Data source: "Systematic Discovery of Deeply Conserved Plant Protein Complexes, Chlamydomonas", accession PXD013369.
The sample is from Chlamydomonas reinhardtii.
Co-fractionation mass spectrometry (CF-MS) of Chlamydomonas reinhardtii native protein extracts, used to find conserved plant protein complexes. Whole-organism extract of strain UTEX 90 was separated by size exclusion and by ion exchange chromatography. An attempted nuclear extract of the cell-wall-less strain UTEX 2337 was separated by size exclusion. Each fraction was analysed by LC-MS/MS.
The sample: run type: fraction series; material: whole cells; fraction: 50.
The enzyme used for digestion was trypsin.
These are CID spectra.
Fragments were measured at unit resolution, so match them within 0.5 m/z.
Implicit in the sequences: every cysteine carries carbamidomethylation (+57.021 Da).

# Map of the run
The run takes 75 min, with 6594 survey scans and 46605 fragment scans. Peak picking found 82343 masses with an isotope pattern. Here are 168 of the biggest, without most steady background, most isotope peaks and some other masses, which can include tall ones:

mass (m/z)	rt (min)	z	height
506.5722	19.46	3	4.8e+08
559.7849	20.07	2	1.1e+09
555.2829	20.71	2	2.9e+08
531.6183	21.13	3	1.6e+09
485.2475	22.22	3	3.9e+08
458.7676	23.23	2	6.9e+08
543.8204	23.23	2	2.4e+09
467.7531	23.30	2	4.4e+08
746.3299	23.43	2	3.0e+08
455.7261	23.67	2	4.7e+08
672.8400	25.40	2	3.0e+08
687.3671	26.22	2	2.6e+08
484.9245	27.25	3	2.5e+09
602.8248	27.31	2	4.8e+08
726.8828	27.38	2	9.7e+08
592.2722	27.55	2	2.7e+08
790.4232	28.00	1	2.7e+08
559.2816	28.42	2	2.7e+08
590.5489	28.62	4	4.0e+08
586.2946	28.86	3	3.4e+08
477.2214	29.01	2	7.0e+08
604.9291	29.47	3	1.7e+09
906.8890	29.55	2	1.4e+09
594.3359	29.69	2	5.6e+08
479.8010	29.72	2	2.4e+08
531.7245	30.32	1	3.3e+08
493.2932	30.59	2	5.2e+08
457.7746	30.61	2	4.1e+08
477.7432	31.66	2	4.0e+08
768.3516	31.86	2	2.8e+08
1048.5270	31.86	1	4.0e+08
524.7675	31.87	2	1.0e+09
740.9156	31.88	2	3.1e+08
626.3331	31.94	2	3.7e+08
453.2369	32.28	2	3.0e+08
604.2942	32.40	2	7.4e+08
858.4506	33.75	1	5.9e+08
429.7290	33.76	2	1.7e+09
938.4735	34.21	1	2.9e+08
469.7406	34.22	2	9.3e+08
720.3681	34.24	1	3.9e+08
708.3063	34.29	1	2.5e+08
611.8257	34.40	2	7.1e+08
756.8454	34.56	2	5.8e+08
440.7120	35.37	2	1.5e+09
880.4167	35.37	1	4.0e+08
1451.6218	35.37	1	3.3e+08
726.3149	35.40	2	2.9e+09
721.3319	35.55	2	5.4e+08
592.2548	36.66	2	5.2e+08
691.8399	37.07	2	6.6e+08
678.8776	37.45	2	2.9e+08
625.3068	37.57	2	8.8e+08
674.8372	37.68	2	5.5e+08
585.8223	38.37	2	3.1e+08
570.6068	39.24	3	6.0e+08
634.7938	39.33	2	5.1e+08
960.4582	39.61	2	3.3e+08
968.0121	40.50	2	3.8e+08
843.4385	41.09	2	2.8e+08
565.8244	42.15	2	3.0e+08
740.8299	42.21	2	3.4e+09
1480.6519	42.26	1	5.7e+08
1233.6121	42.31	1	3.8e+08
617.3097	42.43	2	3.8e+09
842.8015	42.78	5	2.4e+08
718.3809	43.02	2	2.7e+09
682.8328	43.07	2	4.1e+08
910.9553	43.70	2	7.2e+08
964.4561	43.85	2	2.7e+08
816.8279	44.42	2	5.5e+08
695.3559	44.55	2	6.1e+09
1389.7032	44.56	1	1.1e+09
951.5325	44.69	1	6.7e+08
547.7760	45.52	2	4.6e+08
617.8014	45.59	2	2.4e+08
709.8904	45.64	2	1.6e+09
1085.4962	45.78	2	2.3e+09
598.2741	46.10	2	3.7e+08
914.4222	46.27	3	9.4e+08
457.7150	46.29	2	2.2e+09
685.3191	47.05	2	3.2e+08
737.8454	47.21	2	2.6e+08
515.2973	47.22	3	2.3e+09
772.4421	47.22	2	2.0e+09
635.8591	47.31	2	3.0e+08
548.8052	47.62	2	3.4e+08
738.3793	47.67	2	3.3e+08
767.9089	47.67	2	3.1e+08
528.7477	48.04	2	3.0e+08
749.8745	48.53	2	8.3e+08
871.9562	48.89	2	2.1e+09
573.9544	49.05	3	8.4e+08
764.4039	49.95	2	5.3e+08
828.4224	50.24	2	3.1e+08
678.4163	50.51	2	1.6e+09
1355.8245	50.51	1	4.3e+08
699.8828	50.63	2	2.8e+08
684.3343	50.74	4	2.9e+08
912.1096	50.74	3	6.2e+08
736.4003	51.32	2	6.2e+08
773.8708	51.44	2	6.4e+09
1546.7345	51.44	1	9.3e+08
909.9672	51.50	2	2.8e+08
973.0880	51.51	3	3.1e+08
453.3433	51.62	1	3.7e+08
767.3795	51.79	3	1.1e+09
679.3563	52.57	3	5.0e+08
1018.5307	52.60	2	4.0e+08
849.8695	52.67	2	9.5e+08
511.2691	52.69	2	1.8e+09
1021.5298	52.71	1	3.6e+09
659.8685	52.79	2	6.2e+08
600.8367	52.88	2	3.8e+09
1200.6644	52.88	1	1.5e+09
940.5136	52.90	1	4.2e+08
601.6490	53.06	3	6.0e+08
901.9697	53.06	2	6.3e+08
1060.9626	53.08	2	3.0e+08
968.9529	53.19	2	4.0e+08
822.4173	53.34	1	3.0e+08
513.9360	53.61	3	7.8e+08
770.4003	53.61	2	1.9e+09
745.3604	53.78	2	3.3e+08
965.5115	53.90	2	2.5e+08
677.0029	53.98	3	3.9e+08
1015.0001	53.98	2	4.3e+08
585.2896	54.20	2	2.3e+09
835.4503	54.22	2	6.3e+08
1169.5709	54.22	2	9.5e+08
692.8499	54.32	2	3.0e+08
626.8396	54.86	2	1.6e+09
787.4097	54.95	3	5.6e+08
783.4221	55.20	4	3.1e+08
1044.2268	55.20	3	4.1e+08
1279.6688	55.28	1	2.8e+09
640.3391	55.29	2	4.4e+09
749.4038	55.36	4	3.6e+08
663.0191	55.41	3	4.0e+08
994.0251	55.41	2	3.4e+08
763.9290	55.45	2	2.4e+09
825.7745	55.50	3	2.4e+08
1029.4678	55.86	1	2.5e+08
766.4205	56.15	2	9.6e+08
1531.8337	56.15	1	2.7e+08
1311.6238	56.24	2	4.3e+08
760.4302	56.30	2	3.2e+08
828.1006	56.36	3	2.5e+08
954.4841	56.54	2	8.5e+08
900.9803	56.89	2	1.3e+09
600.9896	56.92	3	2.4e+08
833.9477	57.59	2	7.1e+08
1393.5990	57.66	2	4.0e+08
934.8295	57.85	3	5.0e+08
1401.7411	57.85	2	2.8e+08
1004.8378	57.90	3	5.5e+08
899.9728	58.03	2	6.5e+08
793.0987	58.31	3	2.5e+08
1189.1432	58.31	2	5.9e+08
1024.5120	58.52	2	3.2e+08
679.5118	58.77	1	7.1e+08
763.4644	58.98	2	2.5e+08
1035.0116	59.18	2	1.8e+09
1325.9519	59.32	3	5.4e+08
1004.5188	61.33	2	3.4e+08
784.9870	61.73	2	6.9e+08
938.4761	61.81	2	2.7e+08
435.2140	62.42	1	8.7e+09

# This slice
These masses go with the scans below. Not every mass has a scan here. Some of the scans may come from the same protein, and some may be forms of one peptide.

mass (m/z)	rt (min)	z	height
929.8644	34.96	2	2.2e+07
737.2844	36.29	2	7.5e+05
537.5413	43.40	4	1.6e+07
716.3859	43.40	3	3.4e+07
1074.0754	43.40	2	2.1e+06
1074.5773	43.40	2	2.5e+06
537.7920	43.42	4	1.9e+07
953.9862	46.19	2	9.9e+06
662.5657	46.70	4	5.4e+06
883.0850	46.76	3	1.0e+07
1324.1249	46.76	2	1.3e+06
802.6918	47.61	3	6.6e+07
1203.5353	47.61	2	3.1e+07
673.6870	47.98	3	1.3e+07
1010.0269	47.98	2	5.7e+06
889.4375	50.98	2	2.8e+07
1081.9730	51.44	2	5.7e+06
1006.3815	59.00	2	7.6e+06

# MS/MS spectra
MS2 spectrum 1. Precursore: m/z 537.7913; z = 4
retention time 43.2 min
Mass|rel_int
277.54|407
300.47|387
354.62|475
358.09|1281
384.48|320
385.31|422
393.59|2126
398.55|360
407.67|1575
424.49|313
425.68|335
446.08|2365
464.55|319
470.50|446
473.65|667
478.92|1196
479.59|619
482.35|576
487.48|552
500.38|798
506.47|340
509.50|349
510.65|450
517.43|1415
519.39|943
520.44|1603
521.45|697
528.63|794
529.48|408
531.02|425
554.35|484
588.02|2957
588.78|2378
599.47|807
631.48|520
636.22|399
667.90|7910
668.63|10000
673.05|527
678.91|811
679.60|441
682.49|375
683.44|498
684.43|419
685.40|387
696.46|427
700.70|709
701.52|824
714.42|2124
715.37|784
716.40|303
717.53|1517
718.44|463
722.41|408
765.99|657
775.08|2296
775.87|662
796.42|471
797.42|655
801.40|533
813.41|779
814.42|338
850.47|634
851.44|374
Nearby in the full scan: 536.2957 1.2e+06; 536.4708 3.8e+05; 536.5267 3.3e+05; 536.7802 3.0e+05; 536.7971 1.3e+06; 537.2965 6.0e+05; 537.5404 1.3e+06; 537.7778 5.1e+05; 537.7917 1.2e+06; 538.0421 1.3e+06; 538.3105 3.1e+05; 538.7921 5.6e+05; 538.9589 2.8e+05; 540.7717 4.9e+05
Ion assignments:
y7	850.47
y10²⁺ +NPI	588.02
y12²⁺ +VC	717.53
y12³⁺	478.92
y13²⁺ +D	775.08
y17³⁺	678.91
b5	599.47
b6 +D	714.42
b6²⁺	358.09
b7 +V	813.41
b7²⁺	407.67
y4-H2O	519.39
y4-NH3	520.44
y11²⁺ or b17³⁺	667.90
y4-NH3 iso1	521.45
b6 iso1	715.37
b7 iso1	814.42
y7 iso1	851.44
Proposed sequence: LKEVEDVCNPIIAEVYKK at M+1 - 0.99
From: Uncharacterized protein (CHLRE_02g080700v5, A8I7T8)

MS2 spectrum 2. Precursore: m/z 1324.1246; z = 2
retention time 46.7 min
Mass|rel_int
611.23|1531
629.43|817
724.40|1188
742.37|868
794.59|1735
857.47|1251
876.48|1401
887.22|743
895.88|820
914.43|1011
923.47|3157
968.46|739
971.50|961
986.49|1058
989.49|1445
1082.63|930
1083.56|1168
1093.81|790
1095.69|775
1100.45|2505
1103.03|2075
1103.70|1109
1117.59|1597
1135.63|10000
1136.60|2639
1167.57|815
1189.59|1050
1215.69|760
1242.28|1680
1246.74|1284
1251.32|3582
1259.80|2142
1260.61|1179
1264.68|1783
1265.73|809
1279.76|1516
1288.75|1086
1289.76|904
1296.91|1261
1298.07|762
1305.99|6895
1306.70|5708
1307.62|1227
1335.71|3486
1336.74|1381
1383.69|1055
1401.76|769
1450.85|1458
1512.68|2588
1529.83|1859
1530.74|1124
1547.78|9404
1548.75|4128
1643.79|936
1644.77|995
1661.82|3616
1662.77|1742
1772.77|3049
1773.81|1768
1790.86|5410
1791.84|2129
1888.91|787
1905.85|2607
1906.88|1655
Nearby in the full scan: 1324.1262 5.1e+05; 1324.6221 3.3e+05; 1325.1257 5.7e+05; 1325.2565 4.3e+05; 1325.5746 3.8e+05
Ion assignments:
y6	794.59
y7 +E	923.47
y9 +PD	1135.63
y10 +E	1264.68
y11 +A	1335.71
y12 +D	1450.85
y13 +P	1547.78
y14 +N	1661.82
y15 +E	1790.86
y15²⁺	895.88
y16 +D	1905.85
y18²⁺ +WL	1103.03
y19²⁺ +E	1167.57
y21²⁺ +AL	1259.80
b5	629.43
b6 +L	742.37
b7 +D	857.47
b8 +E	986.49
b9 +N	1100.45
b12 +PDA	1383.69
b13 +E	1512.68
b21²⁺	1251.32
y9-H2O	1117.59
y10-H2O	1246.74
y13-H2O	1529.83
y14-H2O	1643.79
y15-H2O²⁺	887.22
y16-NH3	1888.91
b5-H2O	611.23
b6-H2O	724.40
b8-H2O	968.46
b9-H2O	1082.63
b9-NH3	1083.56
y9 iso1	1136.60
y10 iso1	1265.73
y11 iso1	1336.74
y13 iso1	1548.75
y14 iso1	1662.77
y15 iso1	1791.84
y16 iso1	1906.88
Proposed sequence: EALEWLDENPDAEPDEYKDKLK - 0.99
From: Uncharacterized protein (CHLRE_02g080700v5, A8I7T8)

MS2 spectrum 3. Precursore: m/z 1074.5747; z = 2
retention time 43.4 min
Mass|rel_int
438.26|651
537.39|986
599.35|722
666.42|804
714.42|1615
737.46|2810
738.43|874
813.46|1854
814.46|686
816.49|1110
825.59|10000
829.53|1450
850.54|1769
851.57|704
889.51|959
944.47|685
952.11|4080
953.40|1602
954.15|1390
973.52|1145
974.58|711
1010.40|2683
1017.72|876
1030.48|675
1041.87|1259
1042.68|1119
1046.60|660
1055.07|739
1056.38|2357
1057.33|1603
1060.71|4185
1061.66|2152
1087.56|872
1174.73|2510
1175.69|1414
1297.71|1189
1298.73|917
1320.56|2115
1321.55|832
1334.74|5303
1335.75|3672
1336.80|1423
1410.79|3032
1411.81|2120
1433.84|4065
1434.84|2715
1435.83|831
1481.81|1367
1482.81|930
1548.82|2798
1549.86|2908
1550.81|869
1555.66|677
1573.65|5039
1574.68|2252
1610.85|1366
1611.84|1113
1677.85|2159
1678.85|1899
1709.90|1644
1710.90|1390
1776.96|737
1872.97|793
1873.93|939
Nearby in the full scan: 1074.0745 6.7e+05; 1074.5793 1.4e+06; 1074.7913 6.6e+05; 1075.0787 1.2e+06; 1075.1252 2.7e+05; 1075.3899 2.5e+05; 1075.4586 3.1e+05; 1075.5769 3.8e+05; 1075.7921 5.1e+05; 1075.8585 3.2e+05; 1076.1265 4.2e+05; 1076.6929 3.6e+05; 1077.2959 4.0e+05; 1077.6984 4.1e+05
Ion assignments:
y3 +YKK	438.26
y4 +V	537.39
y5 +E	666.42
y6 +A	737.46
y7 +I	850.54
y9 +PI	1060.71
y10 +N	1174.73
y11 +C	1334.74
y12 +V	1433.84
y13 +D	1548.82
y14 +E	1677.85
y15 +V	1776.96
y17²⁺ +KE	1017.72
b5	599.35
b6 +D	714.42
b7 +V	813.46
b8 +C	973.52
b9 +N	1087.56
b11 +PI	1297.71
b12 +I	1410.79
b13 +A	1481.81
b14 +E	1610.85
b15 +V	1709.90
b16 +Y	1872.97
y16-H2O²⁺	944.47
y6 iso1	738.43
b7 iso1	814.46
y7 iso1	851.57
b8 iso1	974.58
y9 iso1	1061.66
y10 iso1	1175.69
b11 iso1	1298.73
y11 iso1	1335.75
b12 iso1	1411.81
y12 iso1	1434.84
b13 iso1	1482.81
y13 iso1	1549.86
b14 iso1	1611.84
y14 iso1	1678.85
b15 iso1	1710.90
b16 iso1	1873.93
Proposed sequence: LKEVEDVCNPIIAEVYKK at M+1 - 0.99
From: Uncharacterized protein (CHLRE_02g080700v5, A8I7T8)

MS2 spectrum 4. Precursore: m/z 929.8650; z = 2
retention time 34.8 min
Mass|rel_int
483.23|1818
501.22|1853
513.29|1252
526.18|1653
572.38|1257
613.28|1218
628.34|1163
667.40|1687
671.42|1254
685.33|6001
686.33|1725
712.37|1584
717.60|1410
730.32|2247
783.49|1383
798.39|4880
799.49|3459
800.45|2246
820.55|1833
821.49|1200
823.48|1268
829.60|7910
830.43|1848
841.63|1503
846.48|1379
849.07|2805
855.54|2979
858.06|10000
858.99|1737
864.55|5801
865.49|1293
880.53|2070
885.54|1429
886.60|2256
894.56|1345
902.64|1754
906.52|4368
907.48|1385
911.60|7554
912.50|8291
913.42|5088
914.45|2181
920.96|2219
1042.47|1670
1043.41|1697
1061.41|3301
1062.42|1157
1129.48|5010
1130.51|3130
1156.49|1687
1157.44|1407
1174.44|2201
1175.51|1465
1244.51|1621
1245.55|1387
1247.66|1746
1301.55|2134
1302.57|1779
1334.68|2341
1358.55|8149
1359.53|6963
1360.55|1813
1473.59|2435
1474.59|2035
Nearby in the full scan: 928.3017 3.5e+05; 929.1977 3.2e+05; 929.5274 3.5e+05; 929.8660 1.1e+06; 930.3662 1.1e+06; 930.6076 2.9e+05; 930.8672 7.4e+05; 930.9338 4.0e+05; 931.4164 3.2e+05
Ion assignments:
y4	513.29
y5 +D	628.34
y6 +G	685.33
y7 +L	798.39
y8 +D	913.42
y9 +E	1042.47
y10 +S	1129.48
y11 +D	1244.51
y12 +G	1301.55
y13 +G	1358.55
y14 +D	1473.59
y16²⁺ +PS	829.60
y17²⁺ +G	858.06
y18²⁺ +G	886.60
b6	501.22
b9 +GGD	730.32
b12 +SED	1061.41
b13 +L	1174.44
b18²⁺	864.55
b6-H2O	483.23
b9-H2O	712.37
b12-H2O	1043.41
b13-H2O	1156.49
precursor-H2O²⁺	920.96
y6 iso1	686.33
y8 iso1	914.45
b12 iso1	1062.42
y10 iso1	1130.51
b13-H2O iso1	1157.44
b13 iso1	1175.51
y11 iso1	1245.55
y12 iso1	1302.57
y13 iso1	1359.53
y14 iso1	1474.59
Proposed sequence: SGGPSDGGDSEDLGDHDEL - 0.99
From: Uncharacterized protein (CHLRE_02g080700v5, A8I7T8)

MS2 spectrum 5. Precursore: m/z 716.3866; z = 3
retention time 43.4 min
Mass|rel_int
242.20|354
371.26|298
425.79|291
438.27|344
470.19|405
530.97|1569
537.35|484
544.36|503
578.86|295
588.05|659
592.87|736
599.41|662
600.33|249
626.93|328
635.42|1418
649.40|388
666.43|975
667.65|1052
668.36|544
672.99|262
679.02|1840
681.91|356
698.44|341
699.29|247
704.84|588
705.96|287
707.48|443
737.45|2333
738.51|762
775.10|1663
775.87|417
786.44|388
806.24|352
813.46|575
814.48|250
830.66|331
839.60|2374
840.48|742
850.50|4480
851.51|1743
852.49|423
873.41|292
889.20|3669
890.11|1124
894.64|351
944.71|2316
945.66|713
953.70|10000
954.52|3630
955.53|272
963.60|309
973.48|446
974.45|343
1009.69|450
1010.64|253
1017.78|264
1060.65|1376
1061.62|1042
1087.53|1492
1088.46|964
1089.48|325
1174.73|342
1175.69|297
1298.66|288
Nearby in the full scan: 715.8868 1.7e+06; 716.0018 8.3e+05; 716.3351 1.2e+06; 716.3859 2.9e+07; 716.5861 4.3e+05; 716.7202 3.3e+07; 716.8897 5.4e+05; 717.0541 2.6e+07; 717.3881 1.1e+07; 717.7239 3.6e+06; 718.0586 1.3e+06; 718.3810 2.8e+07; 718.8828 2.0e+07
Ion assignments:
y3 +YKK	438.27
y4 +V	537.35
y5 +E	666.43
y6 +A	737.45
y7 +I	850.50
y7²⁺	425.79
y8 +I	963.60
y9 +P	1060.65
y9²⁺	530.97
y10 +N	1174.73
y10²⁺	588.05
y13²⁺ +DVC	775.10
y14²⁺ +E	839.60
y15²⁺ +V	889.20
y16²⁺ +E	953.70
y17²⁺ +K	1017.78
y17³⁺	679.02
b2 +LK	242.20
b3 +E	371.26
b5 +VE	599.41
b7 +DV	813.46
b8 +C	973.48
b9 +N	1087.53
b9²⁺	544.36
b10²⁺ +P	592.87
y16-H2O²⁺	944.71
y11²⁺ or b17³⁺	667.65
b5 iso1	600.33
y6 iso1	738.51
b7 iso1	814.48
y7 iso1	851.51
b8 iso1	974.45
y9 iso1	1061.62
b9 iso1	1088.46
y10 iso1	1175.69
Proposed sequence: LKEVEDVCNPIIAEVYKK - 0.99
From: Uncharacterized protein (CHLRE_02g080700v5, A8I7T8)

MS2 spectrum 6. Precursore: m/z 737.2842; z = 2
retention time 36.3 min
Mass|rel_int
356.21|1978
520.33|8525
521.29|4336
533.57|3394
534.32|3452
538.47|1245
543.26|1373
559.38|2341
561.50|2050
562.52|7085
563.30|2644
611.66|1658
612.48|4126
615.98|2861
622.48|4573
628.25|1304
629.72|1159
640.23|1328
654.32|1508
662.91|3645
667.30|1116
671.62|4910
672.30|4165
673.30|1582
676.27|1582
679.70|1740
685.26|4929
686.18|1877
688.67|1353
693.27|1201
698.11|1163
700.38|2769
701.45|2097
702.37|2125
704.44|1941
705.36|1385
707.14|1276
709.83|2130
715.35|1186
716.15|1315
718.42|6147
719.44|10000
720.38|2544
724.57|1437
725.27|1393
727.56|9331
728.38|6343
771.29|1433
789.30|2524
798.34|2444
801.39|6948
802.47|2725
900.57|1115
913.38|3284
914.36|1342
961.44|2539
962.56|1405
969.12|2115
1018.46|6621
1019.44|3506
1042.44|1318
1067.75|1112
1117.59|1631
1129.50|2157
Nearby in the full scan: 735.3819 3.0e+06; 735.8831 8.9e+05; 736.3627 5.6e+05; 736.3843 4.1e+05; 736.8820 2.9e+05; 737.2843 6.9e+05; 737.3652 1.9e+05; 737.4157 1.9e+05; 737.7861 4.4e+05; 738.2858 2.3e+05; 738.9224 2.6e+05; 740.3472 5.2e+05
Compared with scan 4, the neutral mass is about 385.16 Da lighter. Recurring here: that scan's y5, y6, y7, y8, y9 and y10. Moved by the same mass: that scan's b12 to 676.27 (b7 here), b13 to 789.30 (b8 here).
Ion assignments:
y5	628.25
y6 +G	685.26
y7 +L	798.34
y8 +D	913.38
y9 +E	1042.44
y10 +S	1129.50
b7	676.27
b8 +L	789.30
b10 +GD	961.44
y6-H2O	667.30
b6-H2O	543.26
b8-H2O	771.29
y6 iso1	686.18
y8 iso1	914.36
b10 iso1	962.56
Proposed sequence: DGGDSEDLGDHDEL - 0.99
From: Uncharacterized protein (CHLRE_02g080700v5, A8I7T8)

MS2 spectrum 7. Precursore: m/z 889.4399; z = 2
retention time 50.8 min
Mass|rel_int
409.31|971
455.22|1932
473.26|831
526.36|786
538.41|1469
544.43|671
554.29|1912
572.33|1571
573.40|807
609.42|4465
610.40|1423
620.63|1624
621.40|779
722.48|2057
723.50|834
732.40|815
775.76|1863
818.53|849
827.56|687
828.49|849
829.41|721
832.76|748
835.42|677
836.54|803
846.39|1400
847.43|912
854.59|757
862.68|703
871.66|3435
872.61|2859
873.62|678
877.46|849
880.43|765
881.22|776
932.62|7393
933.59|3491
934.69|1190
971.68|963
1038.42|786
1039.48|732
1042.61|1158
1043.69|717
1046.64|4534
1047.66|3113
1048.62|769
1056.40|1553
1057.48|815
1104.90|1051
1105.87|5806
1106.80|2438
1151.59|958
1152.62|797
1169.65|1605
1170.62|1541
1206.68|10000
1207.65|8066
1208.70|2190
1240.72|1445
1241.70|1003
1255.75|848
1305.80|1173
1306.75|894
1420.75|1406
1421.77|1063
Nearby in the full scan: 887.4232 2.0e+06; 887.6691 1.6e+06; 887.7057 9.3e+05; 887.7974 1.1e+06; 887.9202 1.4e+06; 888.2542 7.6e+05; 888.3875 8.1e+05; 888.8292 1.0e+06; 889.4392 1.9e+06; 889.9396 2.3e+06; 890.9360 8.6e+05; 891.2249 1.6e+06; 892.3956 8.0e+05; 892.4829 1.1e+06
Ion assignments:
y3 +VYK	409.31
y4 +E	538.41
y5 +A	609.42
y6 +I	722.48
y7 +I	835.42
y8 +P	932.62
y9 +N	1046.64
y10 +C	1206.68
y11 +V	1305.80
y12 +D	1420.75
b4	473.26
b5 +V	572.33
b6 +C	732.40
b7 +N	846.39
b9 +PI	1056.40
b10 +I	1169.65
b11 +A	1240.72
y7-NH3	818.53
b4-H2O	455.22
b5-H2O	554.29
b7-H2O	828.49
b9-H2O	1038.42
b10-H2O	1151.59
a5	544.43
precursor-H2O²⁺	880.43
y5 iso1	610.40
y6 iso1	723.50
b7 iso1	847.43
y8 iso1	933.59
y9 iso1	1047.66
b9 iso1	1057.48
y10 iso1	1207.65
b11 iso1	1241.70
y11 iso1	1306.75
y12 iso1	1421.77
Proposed sequence: EVEDVCNPIIAEVYK - 0.99
From: Uncharacterized protein (CHLRE_02g080700v5, A8I7T8)

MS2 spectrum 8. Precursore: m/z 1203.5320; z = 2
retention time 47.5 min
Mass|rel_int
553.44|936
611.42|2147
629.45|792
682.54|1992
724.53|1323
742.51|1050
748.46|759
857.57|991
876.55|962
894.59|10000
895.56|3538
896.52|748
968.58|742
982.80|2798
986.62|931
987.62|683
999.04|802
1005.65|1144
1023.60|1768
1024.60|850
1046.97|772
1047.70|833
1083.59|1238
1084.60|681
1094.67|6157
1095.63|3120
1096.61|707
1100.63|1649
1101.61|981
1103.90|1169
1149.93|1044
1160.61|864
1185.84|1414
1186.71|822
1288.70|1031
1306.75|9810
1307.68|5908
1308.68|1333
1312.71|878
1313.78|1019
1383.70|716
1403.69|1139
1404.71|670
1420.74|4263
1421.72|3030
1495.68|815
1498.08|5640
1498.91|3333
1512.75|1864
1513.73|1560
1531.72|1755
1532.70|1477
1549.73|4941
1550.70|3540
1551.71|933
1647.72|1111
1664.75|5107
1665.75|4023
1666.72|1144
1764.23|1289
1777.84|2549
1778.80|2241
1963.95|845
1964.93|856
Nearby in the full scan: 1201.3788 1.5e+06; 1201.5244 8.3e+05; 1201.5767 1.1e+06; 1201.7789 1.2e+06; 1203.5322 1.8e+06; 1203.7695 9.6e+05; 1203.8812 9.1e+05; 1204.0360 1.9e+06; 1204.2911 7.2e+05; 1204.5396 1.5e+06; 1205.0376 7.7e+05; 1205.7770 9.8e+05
Compared with scan 2, this peptide measures about 241.19 Da lighter. Shared peaks include scan 2's b5, b6, b7, b8, b9, b12 and b13. Moved by the same mass: scan 2's y6 to 553.44 (y4 here), y7 to 682.54 (y5 here), y9 to 894.59 (y7 here), y10 to 1023.60 (y8 here), y11 to 1094.67 (y9 here).
Ion assignments:
y4	553.44
y5 +E	682.54
y7 +PD	894.59
y8 +E	1023.60
y9 +A	1094.67
y11 +PD	1306.75
y12 +N	1420.74
y13 +E	1549.73
y14 +D	1664.75
y15 +L	1777.84
y16 +W	1963.95
y16²⁺	982.80
y17²⁺ +E	1046.97
y18²⁺ +L	1103.90
b5	629.45
b6 +L	742.51
b7 +D	857.57
b8 +E	986.62
b9 +N	1100.63
b11 +PD	1312.71
b12 +A	1383.70
b13 +E	1512.75
y7-H2O	876.55
y8-H2O	1005.65
y11-H2O	1288.70
y12-NH3	1403.69
y13-H2O	1531.72
y14-NH3	1647.72
b5-H2O	611.42
b6-H2O	724.53
b8-H2O	968.58
b9-NH3	1083.59
b13-NH3	1495.68
y7 iso1	895.56
b8 iso1	987.62
y8 iso1	1024.60
b9-NH3 iso1	1084.60
y9 iso1	1095.63
b9 iso1	1101.61
y11 iso1	1307.68
y12-NH3 iso1	1404.71
y12 iso1	1421.72
b13 iso1	1513.73
y13-H2O iso1	1532.70
y13 iso1	1550.70
y14 iso1	1665.75
y15 iso1	1778.80
y16 iso1	1964.93
Proposed sequence: EALEWLDENPDAEPDEYKDK - 0.99
From: Uncharacterized protein (CHLRE_02g080700v5, A8I7T8)

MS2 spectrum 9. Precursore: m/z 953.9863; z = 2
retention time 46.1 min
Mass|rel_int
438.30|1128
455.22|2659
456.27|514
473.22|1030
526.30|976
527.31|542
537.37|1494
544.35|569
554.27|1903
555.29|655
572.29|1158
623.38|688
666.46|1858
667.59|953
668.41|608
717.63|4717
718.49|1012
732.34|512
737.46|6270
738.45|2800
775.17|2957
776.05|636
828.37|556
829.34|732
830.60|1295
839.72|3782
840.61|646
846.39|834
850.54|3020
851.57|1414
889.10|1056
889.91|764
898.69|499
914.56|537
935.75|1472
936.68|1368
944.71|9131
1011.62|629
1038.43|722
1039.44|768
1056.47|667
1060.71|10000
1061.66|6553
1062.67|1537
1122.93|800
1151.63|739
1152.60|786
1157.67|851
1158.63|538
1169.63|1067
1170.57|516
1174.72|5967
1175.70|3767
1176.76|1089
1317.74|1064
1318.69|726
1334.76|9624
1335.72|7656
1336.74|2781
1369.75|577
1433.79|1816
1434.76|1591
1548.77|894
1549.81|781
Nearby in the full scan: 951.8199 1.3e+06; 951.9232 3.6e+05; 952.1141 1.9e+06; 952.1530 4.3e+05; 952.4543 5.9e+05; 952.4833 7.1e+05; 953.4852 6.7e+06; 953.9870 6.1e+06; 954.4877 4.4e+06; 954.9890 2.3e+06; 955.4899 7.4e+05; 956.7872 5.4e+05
Ion assignments:
y3 +YKK	438.30
y4 +V	537.37
y5 +E	666.46
y6 +A	737.46
y7 +I	850.54
y9 +PI	1060.71
y10 +N	1174.72
y11 +C	1334.76
y12 +V	1433.79
y12²⁺	717.63
y13 +D	1548.77
y13²⁺	775.17
y14²⁺ +E	839.72
y15²⁺ +V	889.10
b4	473.22
b5 +V	572.29
b6 +C	732.34
b7 +N	846.39
b9 +PI	1056.47
b10 +I	1169.63
b12 +AE	1369.75
y10-NH3	1157.67
y11-NH3	1317.74
y14-H2O²⁺	830.60
b4-H2O	455.22
b5-H2O	554.27
b7-H2O	828.37
b7-NH3	829.34
b9-H2O	1038.43
b9-NH3	1039.44
b10-H2O	1151.63
b10-NH3	1152.60
a5	544.35
precursor-H2O²⁺	944.71
b4-H2O iso1	456.27
y5 iso1	667.59
y6 iso1	738.45
y7 iso1	851.57
y9 iso1	1061.66
y10-NH3 iso1	1158.63
b10 iso1	1170.57
y10 iso1	1175.70
y11-NH3 iso1	1318.69
y11 iso1	1335.72
y12 iso1	1434.76
y13 iso1	1549.81
Proposed sequence: EVEDVCNPIIAEVYKK at M+1 - 0.99
From: Uncharacterized protein (CHLRE_02g080700v5, A8I7T8)

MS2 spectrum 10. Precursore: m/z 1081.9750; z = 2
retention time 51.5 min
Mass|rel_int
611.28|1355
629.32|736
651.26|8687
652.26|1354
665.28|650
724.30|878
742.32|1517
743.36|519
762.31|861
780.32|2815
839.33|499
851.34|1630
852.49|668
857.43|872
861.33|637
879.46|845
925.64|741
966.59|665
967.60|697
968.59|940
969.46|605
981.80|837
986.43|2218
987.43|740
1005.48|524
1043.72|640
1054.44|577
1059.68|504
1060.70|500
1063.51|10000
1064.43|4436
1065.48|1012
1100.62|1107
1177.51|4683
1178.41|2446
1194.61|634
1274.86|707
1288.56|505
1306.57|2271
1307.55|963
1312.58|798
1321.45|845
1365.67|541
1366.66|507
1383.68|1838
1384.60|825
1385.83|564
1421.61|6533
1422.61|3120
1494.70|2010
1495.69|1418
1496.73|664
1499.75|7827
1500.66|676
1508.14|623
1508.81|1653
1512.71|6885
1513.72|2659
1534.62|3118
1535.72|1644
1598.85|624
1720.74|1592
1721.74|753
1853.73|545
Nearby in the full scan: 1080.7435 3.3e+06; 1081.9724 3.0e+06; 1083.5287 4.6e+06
Relative to scan 8, the neutral mass is about 243.11 Da lighter. Recurring here: scan 8's b5, b6, b7, b8, b9, b11, b12 and b13. Shifted by that mass: scan 8's y7 to 651.26 (y5 here), y8 to 780.32 (y6 here), y9 to 851.34 (y7 here), y11 to 1063.51 (y9 here), y12 to 1177.51 (y10 here).
Ion assignments:
y5	651.26
y6 +E	780.32
y7 +A	851.34
y8 +D	966.59
y9 +P	1063.51
y10 +N	1177.51
y11 +E	1306.57
y12 +D	1421.61
y13 +L	1534.62
y14 +W	1720.74
y15²⁺ +E	925.64
y16²⁺ +L	981.80
b5	629.32
b6 +L	742.32
b7 +D	857.43
b8 +E	986.43
b9 +N	1100.62
b11 +PD	1312.58
b12 +A	1383.68
b13 +E	1512.71
b16 +PDE	1853.73
y6-H2O	762.31
y11-H2O	1288.56
b5-H2O	611.28
b6-H2O	724.30
b7-H2O	839.33
b8-H2O	968.59
b12-H2O	1365.67
b13-H2O	1494.70
y5 iso1	652.26
b6 iso1	743.36
y7 iso1	852.49
b8 iso1	987.43
y9 iso1	1064.43
y10 iso1	1178.41
y11 iso1	1307.55
b12 iso1	1384.60
y12 iso1	1422.61
b13-H2O iso1	1495.69
b13 iso1	1513.72
y13 iso1	1535.72
y14 iso1	1721.74
Proposed sequence: EALEWLDENPDAEPDEYK - 0.99
From: Uncharacterized protein (CHLRE_02g080700v5, A8I7T8)

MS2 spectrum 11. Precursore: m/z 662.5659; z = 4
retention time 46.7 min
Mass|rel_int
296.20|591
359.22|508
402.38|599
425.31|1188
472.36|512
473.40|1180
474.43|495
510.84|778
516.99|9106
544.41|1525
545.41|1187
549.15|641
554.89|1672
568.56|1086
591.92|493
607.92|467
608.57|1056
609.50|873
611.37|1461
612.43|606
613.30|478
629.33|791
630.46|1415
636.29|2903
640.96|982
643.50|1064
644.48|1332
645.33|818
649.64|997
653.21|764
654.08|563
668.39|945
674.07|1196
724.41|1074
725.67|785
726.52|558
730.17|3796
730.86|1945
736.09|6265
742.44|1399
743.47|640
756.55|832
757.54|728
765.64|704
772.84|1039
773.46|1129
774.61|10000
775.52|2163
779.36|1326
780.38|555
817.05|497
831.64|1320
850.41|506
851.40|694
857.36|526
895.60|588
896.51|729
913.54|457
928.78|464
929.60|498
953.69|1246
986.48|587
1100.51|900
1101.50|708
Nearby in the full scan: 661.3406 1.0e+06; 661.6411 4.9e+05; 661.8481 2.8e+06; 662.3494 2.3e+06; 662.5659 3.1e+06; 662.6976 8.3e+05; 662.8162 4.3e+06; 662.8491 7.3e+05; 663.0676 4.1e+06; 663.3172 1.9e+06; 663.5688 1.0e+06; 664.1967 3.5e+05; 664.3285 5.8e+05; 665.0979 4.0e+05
Same neutral mass as scan 2, in a different charge state and at about the same time. Recurring here: scan 2's b5, b6, b7, b8 and b9.
Ion assignments:
y9²⁺	568.56
y11²⁺ +AE	668.39
y13²⁺ +PD	774.61
y13³⁺	516.99
y14²⁺ +N	831.64
y14³⁺	554.89
y16²⁺ +DE	953.69
y16³⁺	636.29
y18³⁺ +WL	736.09
b5	629.33
b6 +L	742.44
b7 +D	857.36
b8 +E	986.48
b9 +N	1100.51
b3-H2O	296.20
b4-H2O	425.31
b5-H2O	611.37
b6-H2O	724.41
b5-H2O iso1	612.43
b6 iso1	743.47
b9 iso1	1101.50
Proposed sequence: EALEWLDENPDAEPDEYKDKLK - 0.90
From: Uncharacterized protein (CHLRE_02g080700v5, A8I7T8)

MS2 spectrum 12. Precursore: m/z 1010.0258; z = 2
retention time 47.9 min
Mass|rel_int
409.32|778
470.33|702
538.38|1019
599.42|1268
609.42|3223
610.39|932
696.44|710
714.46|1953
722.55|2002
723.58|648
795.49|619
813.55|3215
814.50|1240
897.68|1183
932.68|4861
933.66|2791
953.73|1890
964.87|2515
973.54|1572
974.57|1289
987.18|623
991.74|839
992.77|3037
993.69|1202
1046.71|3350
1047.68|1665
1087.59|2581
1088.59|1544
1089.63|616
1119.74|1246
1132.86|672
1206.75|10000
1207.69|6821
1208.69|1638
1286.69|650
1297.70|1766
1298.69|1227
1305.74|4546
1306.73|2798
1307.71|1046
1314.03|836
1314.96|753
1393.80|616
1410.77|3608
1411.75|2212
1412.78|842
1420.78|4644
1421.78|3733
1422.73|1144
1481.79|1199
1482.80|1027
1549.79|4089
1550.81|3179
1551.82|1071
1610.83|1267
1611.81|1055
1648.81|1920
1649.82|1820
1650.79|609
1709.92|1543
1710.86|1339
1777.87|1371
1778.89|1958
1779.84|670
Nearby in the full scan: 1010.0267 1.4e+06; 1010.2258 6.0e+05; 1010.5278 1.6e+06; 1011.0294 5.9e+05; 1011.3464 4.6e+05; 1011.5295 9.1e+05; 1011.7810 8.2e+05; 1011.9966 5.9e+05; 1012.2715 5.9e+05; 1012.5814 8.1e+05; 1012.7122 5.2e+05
Against scan 5, this peptide measures about 128.10 Da lighter. Recurring here: that scan's b5, b7, b8 and b9. Shifted by that mass: scan 5's y4 to 409.32 (y3 here), y5 to 538.38 (y4 here), y6 to 609.42 (y5 here), y7 to 722.55 (y6 here), y9 to 932.68 (y8 here).
Ion assignments:
y3 +VYK	409.32
y4 +E	538.38
y5 +A	609.42
y6 +I	722.55
y8 +PI	932.68
y9 +N	1046.71
y10 +C	1206.75
y11 +V	1305.74
y12 +D	1420.78
y13 +E	1549.79
y14 +V	1648.81
y15 +E	1777.87
y16²⁺ +K	953.73
b4	470.33
b5 +E	599.42
b6 +D	714.46
b7 +V	813.55
b8 +C	973.54
b9 +N	1087.59
b11 +PI	1297.70
b12 +I	1410.77
b13 +A	1481.79
b14 +E	1610.83
b15 +V	1709.92
b6-H2O	696.44
b7-H2O	795.49
b12-NH3	1393.80
y5 iso1	610.39
y6 iso1	723.58
b7 iso1	814.50
y8 iso1	933.66
y9 iso1	1047.68
b9 iso1	1088.59
y10 iso1	1207.69
b11 iso1	1298.69
y11 iso1	1306.73
b12 iso1	1411.75
y12 iso1	1421.78
b13 iso1	1482.80
y13 iso1	1550.81
b14 iso1	1611.81
y14 iso1	1649.82
b15 iso1	1710.86
Proposed sequence: LKEVEDVCNPIIAEVYK - 0.99
From: Uncharacterized protein (CHLRE_02g080700v5, A8I7T8)

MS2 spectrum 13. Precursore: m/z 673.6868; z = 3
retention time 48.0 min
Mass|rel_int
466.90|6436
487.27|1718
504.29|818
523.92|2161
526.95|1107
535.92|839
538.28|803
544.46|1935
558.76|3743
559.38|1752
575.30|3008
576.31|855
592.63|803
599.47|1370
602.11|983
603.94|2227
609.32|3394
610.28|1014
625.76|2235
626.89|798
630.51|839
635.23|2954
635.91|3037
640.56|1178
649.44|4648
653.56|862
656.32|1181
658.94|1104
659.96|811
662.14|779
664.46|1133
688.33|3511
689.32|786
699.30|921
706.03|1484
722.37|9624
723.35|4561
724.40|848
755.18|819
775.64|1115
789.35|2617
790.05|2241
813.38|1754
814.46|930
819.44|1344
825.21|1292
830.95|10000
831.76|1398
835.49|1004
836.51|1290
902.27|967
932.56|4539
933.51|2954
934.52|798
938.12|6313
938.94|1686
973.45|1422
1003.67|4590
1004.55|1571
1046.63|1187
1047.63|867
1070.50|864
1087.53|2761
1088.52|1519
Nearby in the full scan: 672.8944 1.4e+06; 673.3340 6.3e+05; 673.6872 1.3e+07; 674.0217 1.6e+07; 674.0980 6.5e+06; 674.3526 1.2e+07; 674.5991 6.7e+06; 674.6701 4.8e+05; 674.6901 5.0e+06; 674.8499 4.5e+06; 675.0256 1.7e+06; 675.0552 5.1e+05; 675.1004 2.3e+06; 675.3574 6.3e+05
The same neutral mass as scan 12, at another charge and at about the same time. Recurring here: that scan's b7, b8, b9, y4, y5, y6, y8 and y9.
Ion assignments:
y4	538.28
y5 +A	609.32
y6 +I	722.37
y7 +I	835.49
y8 +P	932.56
y8²⁺	466.90
y9 +N	1046.63
y9²⁺	523.92
y10²⁺ +C	603.94
y11²⁺ +V	653.56
y13²⁺ +ED	775.64
y14²⁺ +V	825.21
b7	813.38
b8 +C	973.45
b8²⁺	487.27
b9 +N	1087.53
b9²⁺	544.46
b11²⁺ +PI	649.44
b12²⁺ +I	706.03
y5 iso1	610.28
y6 iso1	723.35
b7 iso1	814.46
y8 iso1	933.51
y9 iso1	1047.63
b9 iso1	1088.52
Proposed sequence: LKEVEDVCNPIIAEVYK - 0.99
From: Uncharacterized protein (CHLRE_02g080700v5, A8I7T8)

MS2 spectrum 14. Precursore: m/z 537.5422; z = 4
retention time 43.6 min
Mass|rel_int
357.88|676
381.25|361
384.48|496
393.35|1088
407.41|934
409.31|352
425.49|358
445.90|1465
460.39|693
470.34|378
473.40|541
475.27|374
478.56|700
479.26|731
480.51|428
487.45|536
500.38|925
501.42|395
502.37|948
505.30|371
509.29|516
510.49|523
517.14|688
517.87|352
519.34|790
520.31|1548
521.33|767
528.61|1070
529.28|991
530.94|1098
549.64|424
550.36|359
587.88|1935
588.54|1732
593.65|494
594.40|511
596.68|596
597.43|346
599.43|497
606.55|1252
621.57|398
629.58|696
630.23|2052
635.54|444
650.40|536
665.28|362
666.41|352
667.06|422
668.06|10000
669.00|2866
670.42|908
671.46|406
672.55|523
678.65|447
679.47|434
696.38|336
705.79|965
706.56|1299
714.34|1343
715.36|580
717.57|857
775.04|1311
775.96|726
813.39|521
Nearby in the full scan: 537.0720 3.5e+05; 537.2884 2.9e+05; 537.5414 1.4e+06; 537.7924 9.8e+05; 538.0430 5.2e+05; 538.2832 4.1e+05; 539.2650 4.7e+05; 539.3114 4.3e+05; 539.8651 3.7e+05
The same neutral mass as scan 5, at another charge and at about the same time. Recurring here: that scan's b5, b7, y9²⁺, y10²⁺ and y13²⁺.
Ion assignments:
y9²⁺	530.94
y10²⁺ +N	587.88
y11²⁺ +C	668.06
y11³⁺	445.90
y12²⁺ +V	717.57
y13²⁺ +D	775.04
b4	470.34
b5 +E	599.43
b6 +D	714.34
b7 +V	813.39
b7²⁺	407.41
b12²⁺	705.79
y4-NH3	520.31
b6 iso1	715.36
Proposed sequence: LKEVEDVCNPIIAEVYKK - 0.99
From: Uncharacterized protein (CHLRE_02g080700v5, A8I7T8)

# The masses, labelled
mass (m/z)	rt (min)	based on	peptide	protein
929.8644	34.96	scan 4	SGGPSDGGDSEDLGDHDEL	Uncharacterized protein (A8I7T8)
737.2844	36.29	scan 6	DGGDSEDLGDHDEL	Uncharacterized protein (A8I7T8)
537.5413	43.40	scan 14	LKEVEDVCNPIIAEVYKK	Uncharacterized protein (A8I7T8)
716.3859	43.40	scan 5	LKEVEDVCNPIIAEVYKK	Uncharacterized protein (A8I7T8)
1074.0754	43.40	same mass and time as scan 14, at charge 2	LKEVEDVCNPIIAEVYKK	Uncharacterized protein (A8I7T8)
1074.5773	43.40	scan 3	LKEVEDVCNPIIAEVYKK at M+1	Uncharacterized protein (A8I7T8)
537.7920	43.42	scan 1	LKEVEDVCNPIIAEVYKK at M+1	Uncharacterized protein (A8I7T8)
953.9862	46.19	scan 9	EVEDVCNPIIAEVYKK at M+1	Uncharacterized protein (A8I7T8)
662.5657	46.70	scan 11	EALEWLDENPDAEPDEYKDKLK	Uncharacterized protein (A8I7T8)
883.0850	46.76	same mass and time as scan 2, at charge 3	EALEWLDENPDAEPDEYKDKLK	Uncharacterized protein (A8I7T8)
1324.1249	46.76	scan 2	EALEWLDENPDAEPDEYKDKLK	Uncharacterized protein (A8I7T8)
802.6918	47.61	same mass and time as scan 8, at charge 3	EALEWLDENPDAEPDEYKDK	Uncharacterized protein (A8I7T8)
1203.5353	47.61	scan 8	EALEWLDENPDAEPDEYKDK	Uncharacterized protein (A8I7T8)
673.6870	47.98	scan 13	LKEVEDVCNPIIAEVYK	Uncharacterized protein (A8I7T8)
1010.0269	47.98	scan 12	LKEVEDVCNPIIAEVYK	Uncharacterized protein (A8I7T8)
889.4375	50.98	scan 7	EVEDVCNPIIAEVYK	Uncharacterized protein (A8I7T8)
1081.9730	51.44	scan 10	EALEWLDENPDAEPDEYK	Uncharacterized protein (A8I7T8)
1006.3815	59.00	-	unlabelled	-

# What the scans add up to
- Scans 1, 2, 3, 4, 5, 6, 7, 8, 9, 10, 11, 12, 13 and 14: 9 peptides of Uncharacterized protein (CHLRE_02g080700v5, A8I7T8). These scans cover residues 600-656 of its 656 residues.